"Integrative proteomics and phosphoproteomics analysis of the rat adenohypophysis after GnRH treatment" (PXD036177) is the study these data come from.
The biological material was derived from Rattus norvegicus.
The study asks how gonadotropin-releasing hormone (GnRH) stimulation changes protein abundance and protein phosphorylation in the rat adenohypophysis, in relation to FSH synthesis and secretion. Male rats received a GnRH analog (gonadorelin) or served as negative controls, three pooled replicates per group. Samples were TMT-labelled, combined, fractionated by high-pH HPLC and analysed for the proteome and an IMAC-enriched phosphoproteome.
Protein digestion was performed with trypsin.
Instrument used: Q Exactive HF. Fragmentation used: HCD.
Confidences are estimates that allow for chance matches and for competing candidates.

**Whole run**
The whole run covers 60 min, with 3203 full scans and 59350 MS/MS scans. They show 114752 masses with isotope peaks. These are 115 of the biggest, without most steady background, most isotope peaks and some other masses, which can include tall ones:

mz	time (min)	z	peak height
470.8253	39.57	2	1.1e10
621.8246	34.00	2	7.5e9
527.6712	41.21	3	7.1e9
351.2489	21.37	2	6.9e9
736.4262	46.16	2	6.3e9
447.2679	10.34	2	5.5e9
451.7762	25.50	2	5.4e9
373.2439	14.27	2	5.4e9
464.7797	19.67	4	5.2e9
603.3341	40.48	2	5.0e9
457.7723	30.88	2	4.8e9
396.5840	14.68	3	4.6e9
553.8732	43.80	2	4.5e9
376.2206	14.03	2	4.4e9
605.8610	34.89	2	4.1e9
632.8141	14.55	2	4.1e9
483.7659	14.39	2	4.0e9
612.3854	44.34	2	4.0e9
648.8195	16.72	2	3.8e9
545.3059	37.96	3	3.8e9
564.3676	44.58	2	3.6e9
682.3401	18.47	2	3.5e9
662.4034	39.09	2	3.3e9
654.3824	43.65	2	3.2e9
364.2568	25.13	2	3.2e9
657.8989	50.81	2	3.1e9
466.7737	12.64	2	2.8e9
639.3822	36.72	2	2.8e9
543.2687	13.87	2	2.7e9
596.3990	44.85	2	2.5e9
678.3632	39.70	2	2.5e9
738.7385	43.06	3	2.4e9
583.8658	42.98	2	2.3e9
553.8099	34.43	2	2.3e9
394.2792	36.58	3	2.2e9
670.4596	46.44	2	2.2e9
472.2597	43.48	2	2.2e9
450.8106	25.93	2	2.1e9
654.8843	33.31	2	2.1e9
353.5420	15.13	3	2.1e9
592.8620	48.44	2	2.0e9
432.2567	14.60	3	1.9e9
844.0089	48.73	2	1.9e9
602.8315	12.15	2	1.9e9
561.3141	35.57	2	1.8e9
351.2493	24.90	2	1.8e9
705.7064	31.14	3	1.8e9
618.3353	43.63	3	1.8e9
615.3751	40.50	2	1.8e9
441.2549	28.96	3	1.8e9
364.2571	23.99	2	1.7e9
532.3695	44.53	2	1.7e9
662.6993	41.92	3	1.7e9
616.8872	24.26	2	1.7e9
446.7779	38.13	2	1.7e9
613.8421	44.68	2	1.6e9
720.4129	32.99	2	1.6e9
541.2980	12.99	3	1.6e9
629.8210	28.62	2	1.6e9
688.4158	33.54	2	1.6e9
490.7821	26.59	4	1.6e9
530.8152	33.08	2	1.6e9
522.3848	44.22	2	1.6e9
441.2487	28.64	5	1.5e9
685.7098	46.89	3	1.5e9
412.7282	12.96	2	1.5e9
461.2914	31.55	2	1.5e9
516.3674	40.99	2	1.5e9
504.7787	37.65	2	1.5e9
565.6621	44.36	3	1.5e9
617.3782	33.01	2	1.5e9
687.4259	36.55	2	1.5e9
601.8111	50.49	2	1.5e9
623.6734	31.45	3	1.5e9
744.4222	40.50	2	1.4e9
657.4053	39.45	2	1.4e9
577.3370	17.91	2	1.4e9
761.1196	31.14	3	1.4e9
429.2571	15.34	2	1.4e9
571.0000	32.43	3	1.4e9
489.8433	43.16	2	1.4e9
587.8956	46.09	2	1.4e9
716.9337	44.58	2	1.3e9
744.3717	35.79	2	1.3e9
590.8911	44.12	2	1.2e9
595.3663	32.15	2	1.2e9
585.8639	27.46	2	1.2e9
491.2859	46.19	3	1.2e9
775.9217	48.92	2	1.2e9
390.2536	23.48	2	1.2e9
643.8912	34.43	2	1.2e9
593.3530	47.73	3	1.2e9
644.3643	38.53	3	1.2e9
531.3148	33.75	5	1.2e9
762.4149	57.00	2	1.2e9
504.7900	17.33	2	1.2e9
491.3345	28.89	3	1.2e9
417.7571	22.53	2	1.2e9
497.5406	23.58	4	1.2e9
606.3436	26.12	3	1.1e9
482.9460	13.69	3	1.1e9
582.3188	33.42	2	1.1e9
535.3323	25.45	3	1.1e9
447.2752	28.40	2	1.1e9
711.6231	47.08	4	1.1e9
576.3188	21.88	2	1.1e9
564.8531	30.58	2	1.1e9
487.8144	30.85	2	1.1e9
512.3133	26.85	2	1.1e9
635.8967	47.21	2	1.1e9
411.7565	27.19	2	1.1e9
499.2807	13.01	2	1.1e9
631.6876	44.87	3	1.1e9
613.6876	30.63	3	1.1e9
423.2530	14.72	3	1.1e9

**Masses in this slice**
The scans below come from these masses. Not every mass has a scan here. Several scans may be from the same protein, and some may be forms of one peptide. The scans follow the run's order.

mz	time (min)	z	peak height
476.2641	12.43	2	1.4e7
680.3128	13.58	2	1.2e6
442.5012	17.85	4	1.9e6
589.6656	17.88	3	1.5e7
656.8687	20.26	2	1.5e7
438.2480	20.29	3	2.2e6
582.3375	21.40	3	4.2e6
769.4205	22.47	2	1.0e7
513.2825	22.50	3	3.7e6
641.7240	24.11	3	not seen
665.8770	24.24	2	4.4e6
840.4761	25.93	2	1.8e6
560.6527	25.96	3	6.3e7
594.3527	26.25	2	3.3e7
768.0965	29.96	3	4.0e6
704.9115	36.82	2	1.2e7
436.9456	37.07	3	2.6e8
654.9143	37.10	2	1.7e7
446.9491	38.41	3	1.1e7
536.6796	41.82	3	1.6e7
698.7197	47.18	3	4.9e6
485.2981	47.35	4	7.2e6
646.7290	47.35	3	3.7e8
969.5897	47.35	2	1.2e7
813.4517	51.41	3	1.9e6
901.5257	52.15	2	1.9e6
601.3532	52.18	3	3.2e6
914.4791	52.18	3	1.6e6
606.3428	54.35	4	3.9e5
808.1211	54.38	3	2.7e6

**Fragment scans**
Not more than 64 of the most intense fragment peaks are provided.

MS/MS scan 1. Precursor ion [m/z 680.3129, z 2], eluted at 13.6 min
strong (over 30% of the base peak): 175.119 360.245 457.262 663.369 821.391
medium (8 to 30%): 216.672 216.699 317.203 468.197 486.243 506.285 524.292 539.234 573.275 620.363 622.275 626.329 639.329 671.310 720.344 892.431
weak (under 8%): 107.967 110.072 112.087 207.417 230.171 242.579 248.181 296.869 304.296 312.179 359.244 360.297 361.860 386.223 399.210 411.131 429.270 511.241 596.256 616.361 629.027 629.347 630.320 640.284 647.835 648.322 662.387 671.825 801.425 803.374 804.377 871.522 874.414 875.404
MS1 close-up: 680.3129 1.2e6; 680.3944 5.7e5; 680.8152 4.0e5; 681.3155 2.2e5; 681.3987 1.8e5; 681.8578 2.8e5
ID: [TMT6plex]-SC[Trioxidation]ATFSSSHR
Probability correct: 90%
Protein: Protein transport protein Sec31A (Sec31a, Q9Z2Q1)
Fragment ions: 821.391: y7, 175.119: y1, 573.275: y5, 468.197: b2, 892.431: y8, 720.344: y6, 539.234: b3, 486.243: y4, 671.310: precursor-H2O 2+, 317.203: b1, 622.275: b4-H2O, 399.210: y3, 511.241: a3, 110.072: immonium H, 230.171: whole tag, 312.179: y2, 874.414: y8-H2O, 640.284: b4, 875.404: y8-NH3, 112.087: immonium R-NH3, 803.374: y7-H2O

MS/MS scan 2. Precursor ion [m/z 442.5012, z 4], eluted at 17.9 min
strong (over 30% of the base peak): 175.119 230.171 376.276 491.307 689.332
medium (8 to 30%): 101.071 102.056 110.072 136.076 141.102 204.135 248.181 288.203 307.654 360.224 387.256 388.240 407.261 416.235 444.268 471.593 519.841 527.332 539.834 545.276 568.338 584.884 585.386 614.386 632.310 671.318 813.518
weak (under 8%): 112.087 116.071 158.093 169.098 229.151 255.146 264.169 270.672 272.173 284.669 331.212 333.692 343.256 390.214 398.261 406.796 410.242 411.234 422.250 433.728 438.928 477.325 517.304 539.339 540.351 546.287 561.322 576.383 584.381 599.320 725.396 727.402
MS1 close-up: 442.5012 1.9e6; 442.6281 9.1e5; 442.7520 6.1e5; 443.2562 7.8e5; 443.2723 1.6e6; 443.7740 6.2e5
ID: [TMT6plex]-ADESGPPAPSK[TMT6plex]PR
Probability correct: 99%
Protein: Sister chromatid cohesion protein PDS5 homolog A (Pds5a, A4L9P7)
Fragment ions: 491.307: y7 2+, 689.332: b5, 230.171: whole tag, 175.119: y1, 407.261: y5 2+, 416.235: b2, 545.276: b3, 388.240: a2, 360.224: y8 3+, 539.834: y8 2+, 813.518: y5, 632.310: b4, 671.318: b5-H2O, 141.102: PA-CO internal, 102.056: immonium E, 255.146: y2-NH3, 158.093: y1-NH3, 112.087: immonium R-NH3, 398.261: y5-H2O 2+, 272.173: y2, 169.098: PA internal

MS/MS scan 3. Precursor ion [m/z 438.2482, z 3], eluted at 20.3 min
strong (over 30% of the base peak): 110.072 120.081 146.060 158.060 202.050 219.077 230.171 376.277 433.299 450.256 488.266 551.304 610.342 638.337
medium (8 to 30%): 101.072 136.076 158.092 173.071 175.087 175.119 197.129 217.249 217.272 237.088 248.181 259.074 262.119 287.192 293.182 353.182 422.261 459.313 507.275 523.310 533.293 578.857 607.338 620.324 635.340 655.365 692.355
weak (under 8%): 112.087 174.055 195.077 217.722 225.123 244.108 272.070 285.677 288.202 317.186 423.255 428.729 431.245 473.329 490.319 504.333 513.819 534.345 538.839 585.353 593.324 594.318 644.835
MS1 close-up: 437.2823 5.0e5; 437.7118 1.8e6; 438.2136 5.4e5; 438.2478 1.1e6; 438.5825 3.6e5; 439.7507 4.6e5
ID: [TMT6plex]-GSGGFGSTGK[TMT6plex]
Probability correct: 99%
Protein: Deoxyuridine 5'-triphosphate nucleotidohydrolase (Dut, P70583)
Fragment ions: 376.277: y1, 230.171: whole tag, 120.081: immonium F, 433.299: y2, 488.266: b4, 287.192: b1, 635.340: b5, 692.355: b6, 607.338: a5, 431.245: b3, 534.345: y3

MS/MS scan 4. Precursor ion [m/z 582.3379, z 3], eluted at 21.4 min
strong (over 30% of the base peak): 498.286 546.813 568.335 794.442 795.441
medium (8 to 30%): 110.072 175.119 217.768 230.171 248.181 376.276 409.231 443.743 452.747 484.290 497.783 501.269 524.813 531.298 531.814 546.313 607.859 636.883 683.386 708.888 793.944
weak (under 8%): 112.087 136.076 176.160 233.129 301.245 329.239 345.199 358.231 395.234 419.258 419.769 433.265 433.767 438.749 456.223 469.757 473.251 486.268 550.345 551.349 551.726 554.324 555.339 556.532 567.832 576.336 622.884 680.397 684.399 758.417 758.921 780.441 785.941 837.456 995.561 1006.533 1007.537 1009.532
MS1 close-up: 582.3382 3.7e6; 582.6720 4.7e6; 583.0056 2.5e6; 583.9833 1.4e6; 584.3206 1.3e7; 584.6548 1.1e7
ID: [TMT6plex]-VSDSSK[TMT6plex]PLPSGGR
Probability correct: 90%
Protein: non-specific serine/threonine protein kinase (Mast4, A0ABK0M1X8)
Fragment ions: 230.171: whole tag, 607.859: y10 2+, 531.298: b3, 531.814: b6 2+, 175.119: y1, 636.883: b8 2+, 683.386: y7, 708.888: y12 2+, 785.941: b12 2+, 576.336: precursor-H2O 3+, 473.251: y5, 329.239: b1, 456.223: y5-NH3, 555.339: y9-H2O 2+, 112.087: immonium R-NH3, 301.245: a1

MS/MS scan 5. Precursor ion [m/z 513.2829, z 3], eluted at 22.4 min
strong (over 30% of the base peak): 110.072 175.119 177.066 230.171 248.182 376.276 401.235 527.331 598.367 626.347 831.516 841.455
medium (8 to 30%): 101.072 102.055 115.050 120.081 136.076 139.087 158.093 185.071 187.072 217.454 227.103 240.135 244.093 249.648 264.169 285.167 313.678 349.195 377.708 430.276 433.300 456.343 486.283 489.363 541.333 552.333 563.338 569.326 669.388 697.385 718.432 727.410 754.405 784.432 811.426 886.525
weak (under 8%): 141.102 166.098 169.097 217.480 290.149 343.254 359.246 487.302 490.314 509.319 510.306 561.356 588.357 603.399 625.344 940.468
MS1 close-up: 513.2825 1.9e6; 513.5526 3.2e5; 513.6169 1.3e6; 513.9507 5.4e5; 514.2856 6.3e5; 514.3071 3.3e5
ID: [TMT6plex]-GGGPAGAGGEAPAALR
Probability correct: 99%
Protein: Exosome complex component MTR3 (Exosc6, D3ZW38)
Fragment ions: 527.331: y5, 626.347: b6, 598.367: y6, 230.171: whole tag, 841.455: y9, 401.235: b3, 175.119: y1, 697.385: b7, 569.326: b5, 264.169: y5 2+, 784.432: y8, 102.055: immonium E, 244.093: GGE internal, 430.276: y4, 727.410: y7, 541.333: a5, 187.072: GE internal, 754.405: b8, 669.388: a7, 115.050: GG internal, 811.426: b9, 158.093: y1-NH3, 240.135: APA internal, 510.306: y5-NH3, 169.097: PA internal, 940.468: b10, 141.102: PA-CO internal

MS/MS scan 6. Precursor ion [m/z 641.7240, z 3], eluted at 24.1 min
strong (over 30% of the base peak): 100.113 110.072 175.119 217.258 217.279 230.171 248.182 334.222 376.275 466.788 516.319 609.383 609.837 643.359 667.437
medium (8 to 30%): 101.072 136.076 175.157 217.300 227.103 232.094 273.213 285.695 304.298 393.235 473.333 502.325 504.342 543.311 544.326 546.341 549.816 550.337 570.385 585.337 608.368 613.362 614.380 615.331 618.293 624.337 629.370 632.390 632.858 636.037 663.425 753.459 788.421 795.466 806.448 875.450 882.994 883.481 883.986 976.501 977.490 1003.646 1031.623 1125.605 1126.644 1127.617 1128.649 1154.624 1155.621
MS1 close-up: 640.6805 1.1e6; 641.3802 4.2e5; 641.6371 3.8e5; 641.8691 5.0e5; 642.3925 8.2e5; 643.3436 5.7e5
ID: no confident match

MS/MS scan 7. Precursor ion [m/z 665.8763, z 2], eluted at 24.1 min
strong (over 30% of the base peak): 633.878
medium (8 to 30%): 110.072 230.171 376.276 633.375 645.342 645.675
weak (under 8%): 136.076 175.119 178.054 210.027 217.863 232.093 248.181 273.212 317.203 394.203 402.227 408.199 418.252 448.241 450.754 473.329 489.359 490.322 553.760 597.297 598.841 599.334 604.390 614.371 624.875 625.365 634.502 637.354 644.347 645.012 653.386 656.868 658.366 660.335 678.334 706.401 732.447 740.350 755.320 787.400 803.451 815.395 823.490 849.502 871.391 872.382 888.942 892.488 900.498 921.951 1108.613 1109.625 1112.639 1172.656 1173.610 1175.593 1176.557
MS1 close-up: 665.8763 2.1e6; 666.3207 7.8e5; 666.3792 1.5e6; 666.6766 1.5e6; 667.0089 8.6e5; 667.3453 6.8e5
ID: [TMT6plex]-STM[Oxidation]LYNK[TMT6plex]
Probability correct: 90%
Protein: PC4 and SFRS1-interacting protein (Psip1, Q812D1)
Fragment ions: 633.878: precursor-CH4SO 2+, 230.171: whole tag, 376.276: y1, 136.076: immonium Y, 317.203: b1, 653.386: y3, 490.322: y2, 656.868: precursor-H2O 2+, 849.502: y5-CH4SO, 614.371: b4-CH4SO, 418.252: b2

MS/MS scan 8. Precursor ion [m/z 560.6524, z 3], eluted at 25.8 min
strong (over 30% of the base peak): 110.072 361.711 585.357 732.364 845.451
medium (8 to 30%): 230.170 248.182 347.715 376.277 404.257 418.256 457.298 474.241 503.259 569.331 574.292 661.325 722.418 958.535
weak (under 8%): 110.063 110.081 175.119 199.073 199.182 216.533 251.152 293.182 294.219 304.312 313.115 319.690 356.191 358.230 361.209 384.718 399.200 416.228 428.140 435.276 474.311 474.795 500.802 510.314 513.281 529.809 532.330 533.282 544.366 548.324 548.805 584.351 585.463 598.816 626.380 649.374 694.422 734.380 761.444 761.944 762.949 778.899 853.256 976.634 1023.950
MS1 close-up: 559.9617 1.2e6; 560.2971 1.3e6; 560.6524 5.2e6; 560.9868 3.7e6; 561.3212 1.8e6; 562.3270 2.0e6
ID: [TMT6plex]-QVQHILASASPSGR
Probability correct: 99%
Protein: Protein transport protein Sec31A (Sec31a, Q9Z2Q1)
Fragment ions: 110.072: immonium H, 361.711: b4 2+, 845.451: y9, 585.357: b3, 732.364: y8, 722.418: b4, 661.325: y7, 418.256: b5 2+, 230.170: whole tag, 503.259: y5, 574.292: y6, 457.298: b2, 958.535: y10, 399.200: y4-NH3, 474.795: b6 2+, 175.119: y1, 416.228: y4, 694.422: a4, 358.230: b1, 510.314: b7 2+, 251.152: HI internal, 435.276: HILA internal

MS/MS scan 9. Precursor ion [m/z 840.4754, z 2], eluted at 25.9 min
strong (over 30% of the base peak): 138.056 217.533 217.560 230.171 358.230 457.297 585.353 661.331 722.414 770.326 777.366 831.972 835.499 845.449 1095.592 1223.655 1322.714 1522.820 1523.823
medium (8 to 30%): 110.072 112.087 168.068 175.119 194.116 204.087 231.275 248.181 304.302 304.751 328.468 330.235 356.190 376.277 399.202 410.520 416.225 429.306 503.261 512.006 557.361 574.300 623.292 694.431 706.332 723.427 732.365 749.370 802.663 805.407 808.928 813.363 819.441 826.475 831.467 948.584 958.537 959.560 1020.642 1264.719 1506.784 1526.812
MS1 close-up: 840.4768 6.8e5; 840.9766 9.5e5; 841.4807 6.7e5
Same neutral mass as scan 8, in a different charge state and at about the same time. Recurring here: scan 8's y1, y4, y5, y6, y7, y8, y9 and y10.
ID: [TMT6plex]-QVQHILASASPSGR
Probability correct: 99%
Protein: Protein transport protein Sec31A (Sec31a, Q9Z2Q1)
Fragment ions: 230.171: whole tag, 358.230: b1, 457.297: b2, 831.972: precursor-NH3 2+, 585.353: b3, 722.414: b4, 845.449: y9, 1095.592: y11, 1223.655: y12, 835.499: b5, 661.331: y7, 1322.714: y13, 175.119: y1, 958.537: y10, 416.225: y4, 399.202: y4-NH3, 732.365: y8, 429.306: a2, 1264.719: b10, 948.584: b6, 503.261: y5, 330.235: a1, 831.467: precursor-H2O 2+, 557.361: a3, 112.087: immonium R-NH3, 574.300: y6, 110.072: immonium H

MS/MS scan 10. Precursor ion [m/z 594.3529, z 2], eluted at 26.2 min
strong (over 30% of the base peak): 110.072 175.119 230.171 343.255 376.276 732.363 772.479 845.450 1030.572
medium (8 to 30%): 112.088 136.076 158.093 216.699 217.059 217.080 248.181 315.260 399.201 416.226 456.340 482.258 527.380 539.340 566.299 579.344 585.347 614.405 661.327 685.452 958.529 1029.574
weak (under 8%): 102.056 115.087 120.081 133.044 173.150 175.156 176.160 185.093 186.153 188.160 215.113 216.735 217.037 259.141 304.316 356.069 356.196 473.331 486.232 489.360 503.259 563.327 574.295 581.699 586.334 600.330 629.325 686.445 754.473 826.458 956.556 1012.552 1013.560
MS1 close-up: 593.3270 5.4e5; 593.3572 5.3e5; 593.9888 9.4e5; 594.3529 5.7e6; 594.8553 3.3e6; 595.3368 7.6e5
Relative to scan 8, this peptide measures about 492.24 Da lighter. The peaks in common include scan 8's y1, y4, y5, y6, y7, y8 and y9.
ID: [TMT6plex]-ILASASPSGR
Probability correct: 99%
Protein: Protein transport protein Sec31A (Sec31a, Q9Z2Q1)
Fragment ions: 230.171: whole tag, 845.450: y9, 343.255: b1, 175.119: y1, 772.479: b6, 732.363: y8, 315.260: a1, 585.347: precursor-H2O 2+, 456.340: b2, 399.201: y4-NH3, 661.327: y7, 685.452: b5, 527.380: b3, 158.093: y1-NH3, 112.088: immonium R-NH3, 614.405: b4, 416.226: y4, 185.093: SP internal, 754.473: b6-H2O, 503.259: y5, 956.556: b8, 215.113: y2-NH3, 486.232: y5-NH3, 574.295: y6

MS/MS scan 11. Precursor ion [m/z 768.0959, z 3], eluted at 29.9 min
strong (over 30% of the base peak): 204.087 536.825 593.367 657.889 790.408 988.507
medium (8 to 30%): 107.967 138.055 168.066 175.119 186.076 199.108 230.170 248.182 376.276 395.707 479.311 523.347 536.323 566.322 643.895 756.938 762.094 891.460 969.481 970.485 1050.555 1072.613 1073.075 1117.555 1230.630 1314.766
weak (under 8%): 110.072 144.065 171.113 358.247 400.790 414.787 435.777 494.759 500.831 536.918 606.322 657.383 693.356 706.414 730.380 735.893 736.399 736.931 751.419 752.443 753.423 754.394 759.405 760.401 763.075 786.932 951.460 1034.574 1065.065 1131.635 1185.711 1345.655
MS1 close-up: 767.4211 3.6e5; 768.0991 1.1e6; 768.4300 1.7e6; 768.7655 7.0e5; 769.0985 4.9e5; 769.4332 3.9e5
ID: [TMT6plex]-K[TMT6plex]QLEDIEPTPSSSSAVR
Probability correct: 99%
Protein: WD repeat-containing protein 70 (Wdr70, Q5EB92)
Fragment ions: 657.889: b7 2+, 536.825: b5 2+, 988.507: y10, 790.408: y8, 593.367: b6 2+, 395.707: y8 2+, 230.170: whole tag, 762.094: precursor-H2O 3+, 175.119: y1, 1117.555: y11, 1314.766: b7, 1230.630: y12, 756.938: b9 2+, 479.311: b4 2+, 199.108: PT internal, 891.460: y9, 706.414: b8 2+, 693.356: y7, 171.113: AV internal, 606.322: y6, 494.759: y10 2+, 1345.655: y13, 358.247: b2 2+, 414.787: b3 2+

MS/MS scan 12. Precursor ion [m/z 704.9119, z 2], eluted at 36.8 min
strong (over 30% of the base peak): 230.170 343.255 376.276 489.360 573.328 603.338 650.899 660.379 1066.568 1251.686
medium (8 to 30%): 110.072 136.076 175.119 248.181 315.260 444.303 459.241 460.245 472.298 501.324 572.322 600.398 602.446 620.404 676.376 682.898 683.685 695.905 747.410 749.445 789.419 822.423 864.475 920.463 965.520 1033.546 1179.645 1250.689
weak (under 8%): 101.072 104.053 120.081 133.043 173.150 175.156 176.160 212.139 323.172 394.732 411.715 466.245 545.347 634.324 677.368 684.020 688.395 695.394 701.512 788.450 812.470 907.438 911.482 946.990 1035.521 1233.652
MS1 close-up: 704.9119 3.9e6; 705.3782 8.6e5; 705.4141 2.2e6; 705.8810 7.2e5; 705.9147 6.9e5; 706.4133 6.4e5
ID: [TMT6plex]-ITTDEMIK[TMT6plex]
Probability correct: 99%
Protein: Sister chromatid cohesion protein PDS5 homolog A (Pds5a, A4L9P7)
Fragment ions: 230.170: whole tag, 376.276: y1, 343.255: b1, 660.379: b4, 1066.568: y7, 489.360: y2, 749.445: y4, 315.260: a1, 695.905: precursor-H2O 2+, 920.463: b6, 1033.546: b7, 789.419: b5, 444.303: b2, 965.520: y6, 620.404: y3, 864.475: y5, 545.347: b3, 104.053: immonium M

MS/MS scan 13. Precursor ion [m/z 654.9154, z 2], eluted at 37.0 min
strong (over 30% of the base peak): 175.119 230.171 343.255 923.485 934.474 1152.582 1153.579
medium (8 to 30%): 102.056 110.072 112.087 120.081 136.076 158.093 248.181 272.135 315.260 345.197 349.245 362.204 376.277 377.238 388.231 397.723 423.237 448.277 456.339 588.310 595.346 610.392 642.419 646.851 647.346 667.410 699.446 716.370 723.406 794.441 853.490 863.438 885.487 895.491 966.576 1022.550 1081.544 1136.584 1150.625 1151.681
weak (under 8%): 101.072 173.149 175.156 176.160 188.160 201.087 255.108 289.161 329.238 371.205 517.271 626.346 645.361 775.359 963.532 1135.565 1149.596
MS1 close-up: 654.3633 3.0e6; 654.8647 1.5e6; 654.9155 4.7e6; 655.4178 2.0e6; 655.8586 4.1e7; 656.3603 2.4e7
ID: [TMT6plex]-LIWGPHK[TMT6plex]
Probability correct: 98%
Protein: Protein transport protein Sec31A (Sec31a, Q9Z2Q1)
Fragment ions: 230.171: whole tag, 343.255: b1, 456.339: b2, 376.277: y1, 853.490: y5, 667.410: y4, 610.392: y3, 110.072: immonium H, 699.446: b4, 642.419: b3, 315.260: a1, 966.576: y6
Probable second peptide in the scan: [TMT6plex]-FAFQAEVNR, charge 2, m/z 655.86; its peaks: 175.119: y1, 289.161: y2, 388.231: y3, 448.277: b2, 517.271: y4, 588.310: y5, 595.346: b3, 716.370: y6, 723.406: b4, 794.441: b5, 863.438: y7, 923.485: b6, 934.474: y8, 1022.550: b7

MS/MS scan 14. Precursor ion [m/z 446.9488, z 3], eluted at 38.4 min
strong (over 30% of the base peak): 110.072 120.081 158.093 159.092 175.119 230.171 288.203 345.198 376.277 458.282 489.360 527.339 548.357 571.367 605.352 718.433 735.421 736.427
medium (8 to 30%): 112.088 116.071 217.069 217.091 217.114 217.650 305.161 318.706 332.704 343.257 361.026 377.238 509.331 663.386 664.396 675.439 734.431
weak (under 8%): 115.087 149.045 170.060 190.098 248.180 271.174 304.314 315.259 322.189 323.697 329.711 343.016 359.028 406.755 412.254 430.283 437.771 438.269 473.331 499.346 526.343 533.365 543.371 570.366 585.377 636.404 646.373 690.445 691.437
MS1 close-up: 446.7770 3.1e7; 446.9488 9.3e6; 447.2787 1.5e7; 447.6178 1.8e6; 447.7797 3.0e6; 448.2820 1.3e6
ID: [TMT6plex]-LPSHWLK[TMT6plex]
Probability correct: 95%
Protein: Polybromo 1 (Pbrm1, A0A8I5ZMW9)
Fragment ions: 110.072: immonium H, 159.092: immonium W, 489.360: y2, 376.277: y1, 527.339: b3, 230.171: whole tag, 675.439: y3, 664.396: b4, 343.257: b1, 509.331: b3-H2O, 332.704: b4 2+, 636.404: a4, 499.346: a3, 315.259: a1, 329.711: y3-NH3 2+, 323.697: b4-H2O 2+, 406.755: y4 2+

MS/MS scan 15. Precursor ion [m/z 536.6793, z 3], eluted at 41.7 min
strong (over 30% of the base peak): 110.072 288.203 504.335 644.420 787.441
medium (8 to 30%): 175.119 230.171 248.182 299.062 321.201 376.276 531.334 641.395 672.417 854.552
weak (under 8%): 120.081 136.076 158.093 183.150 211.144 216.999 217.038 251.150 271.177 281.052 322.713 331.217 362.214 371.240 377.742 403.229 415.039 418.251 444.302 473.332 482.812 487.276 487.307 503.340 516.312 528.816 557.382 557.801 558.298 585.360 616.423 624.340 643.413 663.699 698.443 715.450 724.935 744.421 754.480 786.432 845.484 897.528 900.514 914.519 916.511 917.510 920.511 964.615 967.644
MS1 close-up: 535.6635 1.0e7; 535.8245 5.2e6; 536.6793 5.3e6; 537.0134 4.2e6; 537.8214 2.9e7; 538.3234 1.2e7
ID: [TMT6plex]-STLIPILHQK[TMT6plex]
Probability correct: 98%
Protein: Sister chromatid cohesion protein PDS5 homolog A (Pds5a, A4L9P7)
Fragment ions: 644.420: b4, 110.072: immonium H, 504.335: y2, 376.276: y1, 230.171: whole tag, 531.334: b3, 641.395: y3, 321.201: y3 2+, 854.552: b6, 754.480: y4, 967.644: b7, 964.615: y6, 487.307: y2-NH3, 377.742: y4 2+, 482.812: y6 2+, 418.251: b2, 503.340: a3, 616.423: a4

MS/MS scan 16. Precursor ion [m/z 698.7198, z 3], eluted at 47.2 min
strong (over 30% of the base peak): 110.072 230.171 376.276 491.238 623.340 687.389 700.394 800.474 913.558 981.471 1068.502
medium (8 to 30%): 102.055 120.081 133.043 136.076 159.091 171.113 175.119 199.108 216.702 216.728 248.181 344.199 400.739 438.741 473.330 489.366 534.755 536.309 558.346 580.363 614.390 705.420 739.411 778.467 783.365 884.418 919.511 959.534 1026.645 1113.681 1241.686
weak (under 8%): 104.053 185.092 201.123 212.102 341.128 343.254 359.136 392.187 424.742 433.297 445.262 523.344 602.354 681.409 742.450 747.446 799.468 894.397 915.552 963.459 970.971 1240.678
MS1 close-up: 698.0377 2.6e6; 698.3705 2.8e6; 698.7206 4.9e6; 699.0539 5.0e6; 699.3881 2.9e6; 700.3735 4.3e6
ID: [TMT6plex]-SQLELLISPTC[Carbamidomethyl]SC[Carbamidomethyl]K[TMT6plex]
Probability correct: 99%
Protein: Sister chromatid cohesion protein PDS5 homolog A (Pds5a, A4L9P7)
Fragment ions: 800.474: b5, 913.558: b6, 376.276: y1, 687.389: b4, 981.471: y6, 230.171: whole tag, 623.340: y3, 1068.502: y7, 491.238: y6 2+, 783.365: y4, 536.309: y2, 1026.645: b7, 558.346: b3, 884.418: y5, 1113.681: b8, 199.108: PT internal, 534.755: y7 2+, 171.113: PT-CO internal, 133.043: immonium C(cam), 102.055: immonium E, 963.459: y6-H2O, 185.092: SP internal, 392.187: y4 2+, 201.123: IS internal, 445.262: b2, 359.136: PTC[Carbamidomethyl] internal, 341.128: PTC[Carbamidomethyl]-H2O internal

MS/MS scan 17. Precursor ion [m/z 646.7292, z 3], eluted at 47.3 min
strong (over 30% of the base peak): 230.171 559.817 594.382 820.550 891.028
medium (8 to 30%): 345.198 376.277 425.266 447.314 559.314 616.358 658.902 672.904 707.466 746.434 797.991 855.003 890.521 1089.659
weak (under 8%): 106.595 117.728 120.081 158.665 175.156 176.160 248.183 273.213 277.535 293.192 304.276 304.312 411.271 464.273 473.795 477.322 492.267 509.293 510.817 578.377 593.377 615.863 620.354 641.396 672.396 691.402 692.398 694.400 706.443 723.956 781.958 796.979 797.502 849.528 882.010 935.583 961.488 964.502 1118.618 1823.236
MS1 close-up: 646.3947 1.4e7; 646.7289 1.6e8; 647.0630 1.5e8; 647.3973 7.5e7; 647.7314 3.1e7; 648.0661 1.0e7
ID: [TMT6plex]-DFK[TMT6plex]PGDLIFAK[TMT6plex]
Probability correct: 99%
Protein: PC4 and SFRS1-interacting protein (Psip1, Q812D1)
Fragment ions: 559.817: b6 2+, 594.382: y3, 820.550: y5, 230.171: whole tag, 447.314: y2, 616.358: b7 2+, 376.277: y1, 1089.659: y8, 672.904: b8 2+, 425.266: b3 2+, 345.198: b1, 707.466: y4, 746.434: b9 2+, 492.267: b2, 781.958: b10 2+, 120.081: immonium F, 849.528: b3, 797.502: y10 2+, 935.583: y6, 723.956: y9 2+, 1118.618: b6, 464.273: a2, 473.795: b4 2+

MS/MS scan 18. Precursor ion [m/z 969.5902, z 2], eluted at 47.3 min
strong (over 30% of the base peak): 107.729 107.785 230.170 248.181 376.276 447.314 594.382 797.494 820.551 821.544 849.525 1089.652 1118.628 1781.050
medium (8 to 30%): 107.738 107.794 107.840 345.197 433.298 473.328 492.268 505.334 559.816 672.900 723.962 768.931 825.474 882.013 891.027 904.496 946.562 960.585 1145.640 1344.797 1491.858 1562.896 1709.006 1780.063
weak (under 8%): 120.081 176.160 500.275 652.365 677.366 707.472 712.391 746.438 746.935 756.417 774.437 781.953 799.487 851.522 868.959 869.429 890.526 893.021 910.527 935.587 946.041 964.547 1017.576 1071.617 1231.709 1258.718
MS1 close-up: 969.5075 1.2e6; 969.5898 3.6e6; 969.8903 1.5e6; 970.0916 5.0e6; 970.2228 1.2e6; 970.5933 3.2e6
Same neutral mass as scan 17, in a different charge state and at about the same time. Recurring here: that scan's y2, y3, y4, y5, y6, y8, y9 2+ and y10 2+.
ID: [TMT6plex]-DFK[TMT6plex]PGDLIFAK[TMT6plex]
Probability correct: 99%
Protein: PC4 and SFRS1-interacting protein (Psip1, Q812D1)
Fragment ions: 797.494: y10 2+, 230.170: whole tag, 1089.652: y8, 849.525: b3, 820.551: y5, 376.276: y1, 1118.628: b6, 594.382: y3, 447.314: y2, 345.197: b1, 960.585: precursor-H2O 2+, 1344.797: b8, 559.816: b6 2+, 505.334: FK[TMT6plex] internal, 723.962: y9 2+, 492.268: b2, 672.900: b8 2+, 1491.858: b9, 1562.896: b10, 707.472: y4, 120.081: immonium F, 1231.709: b7, 746.935: b9 2+ 13C, 746.438: b9 2+, 781.953: b10 2+, 935.587: y6

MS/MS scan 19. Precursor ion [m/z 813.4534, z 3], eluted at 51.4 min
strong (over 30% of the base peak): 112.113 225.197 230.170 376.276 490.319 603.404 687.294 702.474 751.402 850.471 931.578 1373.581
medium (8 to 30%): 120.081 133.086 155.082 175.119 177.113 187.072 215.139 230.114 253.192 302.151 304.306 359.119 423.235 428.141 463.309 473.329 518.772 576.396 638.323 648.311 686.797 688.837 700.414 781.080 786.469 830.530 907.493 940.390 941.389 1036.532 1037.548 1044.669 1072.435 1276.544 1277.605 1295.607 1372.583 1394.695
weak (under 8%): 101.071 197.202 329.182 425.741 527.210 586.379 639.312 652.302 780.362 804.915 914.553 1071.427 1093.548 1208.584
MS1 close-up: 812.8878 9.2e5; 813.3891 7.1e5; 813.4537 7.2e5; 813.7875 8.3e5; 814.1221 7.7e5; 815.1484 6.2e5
ID: [TMT6plex]-NM[Oxidation]FLVGEGDSVITQVLNK[TMT6plex]
Probability correct: 99%
Protein: PC4 and SFRS1-interacting protein (Psip1, Q812D1)
Fragment ions: 603.404: y3, 490.319: y2, 850.471: b5, 376.276: y1, 702.474: y4, 751.402: b4, 931.578: y6, 230.170: whole tag, 1277.605: b10-H2O, 230.114: TQ internal, 830.530: y5, 1036.532: b7, 120.081: immonium F, 1044.669: y7, 1394.695: b11, 359.119: GEGD internal, 907.493: b6, 1295.607: b10, 187.072: GE internal, 786.469: b5-CH4SO, 215.139: IT internal, 638.323: b3, 101.071: immonium Q, 914.553: y6-NH3, 1208.584: b9, 1093.548: b8, 586.379: y3-NH3, 329.182: TQV internal

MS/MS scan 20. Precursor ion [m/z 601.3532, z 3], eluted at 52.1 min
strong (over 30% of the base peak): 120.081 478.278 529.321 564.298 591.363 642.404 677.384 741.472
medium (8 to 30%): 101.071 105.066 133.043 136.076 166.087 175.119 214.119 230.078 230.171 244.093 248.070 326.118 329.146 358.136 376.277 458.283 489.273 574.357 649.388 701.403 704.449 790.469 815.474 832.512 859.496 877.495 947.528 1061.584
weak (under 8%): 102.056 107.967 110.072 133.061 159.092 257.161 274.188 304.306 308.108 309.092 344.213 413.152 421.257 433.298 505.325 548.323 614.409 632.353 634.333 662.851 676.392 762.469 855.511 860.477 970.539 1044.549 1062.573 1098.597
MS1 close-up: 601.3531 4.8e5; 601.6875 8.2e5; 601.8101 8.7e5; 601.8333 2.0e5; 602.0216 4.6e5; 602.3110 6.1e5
ID: [TMT6plex]-DLALVNDQLLGFVR
Probability correct: 99%
Protein: Sister chromatid cohesion protein PDS5 homolog A (Pds5a, A4L9P7)
Fragment ions: 642.404: b4, 591.363: y5, 529.321: b3, 478.278: y4, 120.081: immonium F, 741.472: b5, 704.449: y6, 175.119: y1, 230.171: whole tag, 244.093: DQ internal, 1061.584: y9, 230.078: ND internal, 832.512: y7, 101.071: immonium Q, 458.283: b2, 358.136: NDQ internal, 329.146: VND internal, 214.119: VN internal, 947.528: y8, 815.474: y7-NH3, 257.161: y2-NH3, 274.188: y2, 970.539: b7, 614.409: a4, 855.511: b6, 1098.597: b8, 1044.549: y9-NH3, 344.213: y6-NH3 2+, 421.257: y3

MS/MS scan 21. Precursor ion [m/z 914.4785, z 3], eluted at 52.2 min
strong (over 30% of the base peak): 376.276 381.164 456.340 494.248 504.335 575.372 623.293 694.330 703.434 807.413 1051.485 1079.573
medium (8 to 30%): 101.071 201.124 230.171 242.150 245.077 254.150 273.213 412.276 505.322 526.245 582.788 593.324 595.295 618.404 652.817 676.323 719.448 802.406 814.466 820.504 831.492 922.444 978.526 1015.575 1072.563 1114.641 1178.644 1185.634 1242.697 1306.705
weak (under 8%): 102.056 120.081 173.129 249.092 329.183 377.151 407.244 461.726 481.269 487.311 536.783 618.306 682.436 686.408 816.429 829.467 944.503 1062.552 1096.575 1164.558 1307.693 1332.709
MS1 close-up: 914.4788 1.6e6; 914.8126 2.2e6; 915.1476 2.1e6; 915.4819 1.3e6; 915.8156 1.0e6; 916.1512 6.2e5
ID: [TMT6plex]-C[Trioxidation]IEALDELASLQVTM[Oxidation]QQAQK[TMT6plex]
Probability correct: 90%
Protein: PC4 and SFRS1-interacting protein (Psip1, Q812D1)
Fragment ions: 694.330: b4, 376.276: y1, 623.293: b3, 575.372: y3, 381.164: b1, 1079.573: y7, 807.413: b5, 1051.485: b7, 504.335: y2, 494.248: b2, 703.434: y4, 1015.575: y7-CH4SO, 831.492: y5, 230.171: whole tag, 1178.644: y8, 978.526: y6, 245.077: DE internal, 922.444: b6, 1306.705: y9, 814.466: y5-NH3, 1114.641: y8-CH4SO, 676.323: b4-H2O, 595.295: a3, 1242.697: y9-CH4SO, 242.150: LQ internal, 101.071: immonium Q, 201.124: SL internal, 329.183: SLQ internal, 487.311: y2-NH3, 102.056: immonium E, 686.408: y4-NH3, 249.092: TM[Oxidation] internal, 377.151: TM[Oxidation]Q internal, 1062.552: y7-NH3, 173.129: SL-CO internal, 1164.558: b8

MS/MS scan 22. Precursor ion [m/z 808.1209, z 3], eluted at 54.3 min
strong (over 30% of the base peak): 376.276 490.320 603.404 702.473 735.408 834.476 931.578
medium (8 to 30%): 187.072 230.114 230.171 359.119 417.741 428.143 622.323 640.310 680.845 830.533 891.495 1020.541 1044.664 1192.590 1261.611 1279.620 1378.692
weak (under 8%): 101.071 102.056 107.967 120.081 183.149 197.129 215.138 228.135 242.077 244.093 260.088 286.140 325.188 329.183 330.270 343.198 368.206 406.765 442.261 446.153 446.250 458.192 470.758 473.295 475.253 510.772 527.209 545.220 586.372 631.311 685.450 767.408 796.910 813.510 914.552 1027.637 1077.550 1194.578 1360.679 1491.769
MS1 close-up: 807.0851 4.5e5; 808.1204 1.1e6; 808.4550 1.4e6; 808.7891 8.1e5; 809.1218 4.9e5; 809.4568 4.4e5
Relative to scan 19, the neutral mass is about 16.00 Da lighter. Shared peaks include scan 19's y1, y2, y3, y4, y5, y6 and y7. Moved by the same mass: scan 19's b3 to 622.323, b4 to 735.408, b5 to 834.476, b6 to 891.495, b7 to 1020.541.
ID: [TMT6plex]-NMFLVGEGDSVITQVLNK[TMT6plex]
Probability correct: 99%
Protein: PC4 and SFRS1-interacting protein (Psip1, Q812D1)
Fragment ions: 603.404: y3, 834.476: b5, 490.320: y2, 735.408: b4, 702.473: y4, 931.578: y6, 376.276: y1, 1261.611: b10-H2O, 230.171: whole tag, 1279.620: b10, 1378.692: b11, 230.114: TQ internal, 1044.664: y7, 830.533: y5, 622.323: b3, 1020.541: b7, 891.495: b6, 359.119: GEGD internal, 187.072: GE internal, 1192.590: b9, 329.183: TQV internal, 813.510: y5-NH3, 215.138: IT internal, 1360.679: b11-H2O, 1491.769: b12, 914.552: y6-NH3, 586.372: y3-NH3, 242.077: GDS-H2O internal, 475.253: b2, 120.081: immonium F, 473.295: y2-NH3, 343.198: ITQ internal, 102.056: immonium E, 260.088: GDS internal, 101.071: immonium Q, 197.129: IT-H2O internal, 228.135: QV internal, 1027.637: y7-NH3, 244.093: GEG internal, 286.140: VGE internal, 685.450: y4-NH3, 325.188: ITQ-H2O internal

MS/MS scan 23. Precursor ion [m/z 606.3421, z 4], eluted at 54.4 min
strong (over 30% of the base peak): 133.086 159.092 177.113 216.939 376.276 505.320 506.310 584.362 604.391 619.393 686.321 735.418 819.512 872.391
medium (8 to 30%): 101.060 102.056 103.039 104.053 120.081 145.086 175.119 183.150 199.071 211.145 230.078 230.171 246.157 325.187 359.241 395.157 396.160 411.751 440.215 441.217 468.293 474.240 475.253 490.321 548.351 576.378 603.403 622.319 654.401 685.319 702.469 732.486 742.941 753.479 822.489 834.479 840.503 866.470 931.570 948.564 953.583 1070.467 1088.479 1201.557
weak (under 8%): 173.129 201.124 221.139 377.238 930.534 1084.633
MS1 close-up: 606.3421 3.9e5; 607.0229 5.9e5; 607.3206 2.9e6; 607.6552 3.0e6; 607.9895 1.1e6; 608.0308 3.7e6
The same neutral mass as scan 22, at another charge and at about the same time. Shared peaks include that scan's b3, b4, b5, y1, y2, y3, y4 and y6.
ID: [TMT6plex]-NMFLVGEGDSVITQVLNK[TMT6plex]
Probability correct: 99%
Protein: PC4 and SFRS1-interacting protein (Psip1, Q812D1)
Fragment ions: 735.418: b4, 376.276: y1, 603.403: y3, 120.081: immonium F, 622.319: b3, 102.056: immonium E, 490.321: y2, 230.171: whole tag, 104.053: immonium M, 931.570: y6, 834.479: b5, 475.253: b2, 702.469: y4
Probable second peptide in the scan: [TMT6plex]-DEPDWESLIFLAR, charge 3, m/z 607.32; its peaks: 175.119: y1, 246.157: y2, 359.241: y3, 474.240: b2, 506.310: y4, 619.393: y5, 686.321: b4, 819.512: y7, 1088.479: b7, 1201.557: b8

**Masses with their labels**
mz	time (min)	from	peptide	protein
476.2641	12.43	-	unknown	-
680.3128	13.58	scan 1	[TMT6plex]-SC[Trioxidation]ATFSSSHR	Sec31a
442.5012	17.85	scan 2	[TMT6plex]-ADESGPPAPSK[TMT6plex]PR	Pds5a
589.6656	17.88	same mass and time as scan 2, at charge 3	[TMT6plex]-ADESGPPAPSK[TMT6plex]PR	Pds5a
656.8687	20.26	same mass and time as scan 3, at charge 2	[TMT6plex]-GSGGFGSTGK[TMT6plex]	Dut
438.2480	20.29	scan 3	[TMT6plex]-GSGGFGSTGK[TMT6plex]	Dut
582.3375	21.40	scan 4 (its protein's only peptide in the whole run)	[TMT6plex]-VSDSSK[TMT6plex]PLPSGGR	Mast4 (rests on one peptide)
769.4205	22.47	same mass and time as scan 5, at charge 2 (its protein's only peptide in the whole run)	[TMT6plex]-GGGPAGAGGEAPAALR	Exosc6 (rests on one peptide)
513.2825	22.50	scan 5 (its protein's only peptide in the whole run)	[TMT6plex]-GGGPAGAGGEAPAALR	Exosc6 (rests on one peptide)
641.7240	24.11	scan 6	unknown	-
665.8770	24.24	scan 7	[TMT6plex]-STM[Oxidation]LYNK[TMT6plex]	Psip1
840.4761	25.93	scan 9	[TMT6plex]-QVQHILASASPSGR	Sec31a
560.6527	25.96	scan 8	[TMT6plex]-QVQHILASASPSGR	Sec31a
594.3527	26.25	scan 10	[TMT6plex]-ILASASPSGR	Sec31a
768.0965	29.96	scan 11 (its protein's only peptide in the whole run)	[TMT6plex]-K[TMT6plex]QLEDIEPTPSSSSAVR	Wdr70 (rests on one peptide)
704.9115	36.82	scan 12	[TMT6plex]-ITTDEMIK[TMT6plex]	Pds5a
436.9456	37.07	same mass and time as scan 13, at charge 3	[TMT6plex]-LIWGPHK[TMT6plex]	Sec31a
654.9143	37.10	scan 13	[TMT6plex]-LIWGPHK[TMT6plex]	Sec31a
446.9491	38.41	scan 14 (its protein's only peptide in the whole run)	[TMT6plex]-LPSHWLK[TMT6plex]	Pbrm1 (rests on one peptide)
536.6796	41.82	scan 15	[TMT6plex]-STLIPILHQK[TMT6plex]	Pds5a
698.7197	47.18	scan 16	[TMT6plex]-SQLELLISPTC[Carbamidomethyl]SC[Carbamidomethyl]K[TMT6plex]	Pds5a
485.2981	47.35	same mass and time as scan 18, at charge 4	[TMT6plex]-DFK[TMT6plex]PGDLIFAK[TMT6plex]	Psip1
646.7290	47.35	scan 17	[TMT6plex]-DFK[TMT6plex]PGDLIFAK[TMT6plex]	Psip1
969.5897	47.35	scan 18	[TMT6plex]-DFK[TMT6plex]PGDLIFAK[TMT6plex]	Psip1
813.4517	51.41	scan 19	[TMT6plex]-NM[Oxidation]FLVGEGDSVITQVLNK[TMT6plex]	Psip1
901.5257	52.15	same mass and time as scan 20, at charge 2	[TMT6plex]-DLALVNDQLLGFVR	Pds5a
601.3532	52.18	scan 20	[TMT6plex]-DLALVNDQLLGFVR	Pds5a
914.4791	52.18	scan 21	[TMT6plex]-C[Trioxidation]IEALDELASLQVTM[Oxidation]QQAQK[TMT6plex]	Psip1
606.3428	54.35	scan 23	[TMT6plex]-NMFLVGEGDSVITQVLNK[TMT6plex]	Psip1
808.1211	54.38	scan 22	[TMT6plex]-NMFLVGEGDSVITQVLNK[TMT6plex]	Psip1

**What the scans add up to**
- Scans 1, 8, 9, 10 and 13: 4 peptides of Protein transport protein Sec31A (Sec31a, Q9Z2Q1). These scans cover residues 59-68, 72-78 and 179-192 of its 1249 residues.
- Scans 2, 12, 15, 16 and 20: 5 peptides of Sister chromatid cohesion protein PDS5 homolog A (Pds5a, A4L9P7). These scans cover residues 35-42, 390-403, 570-583, 717-726 and 1256-1268 of its 1333 residues.
- Scans 7, 17, 18, 19, 21, 22 and 23: 4 peptides of PC4 and SFRS1-interacting protein (Psip1, Q812D1). These scans cover residues 4-14, 371-390, 414-420 and 423-440 of its 528 residues.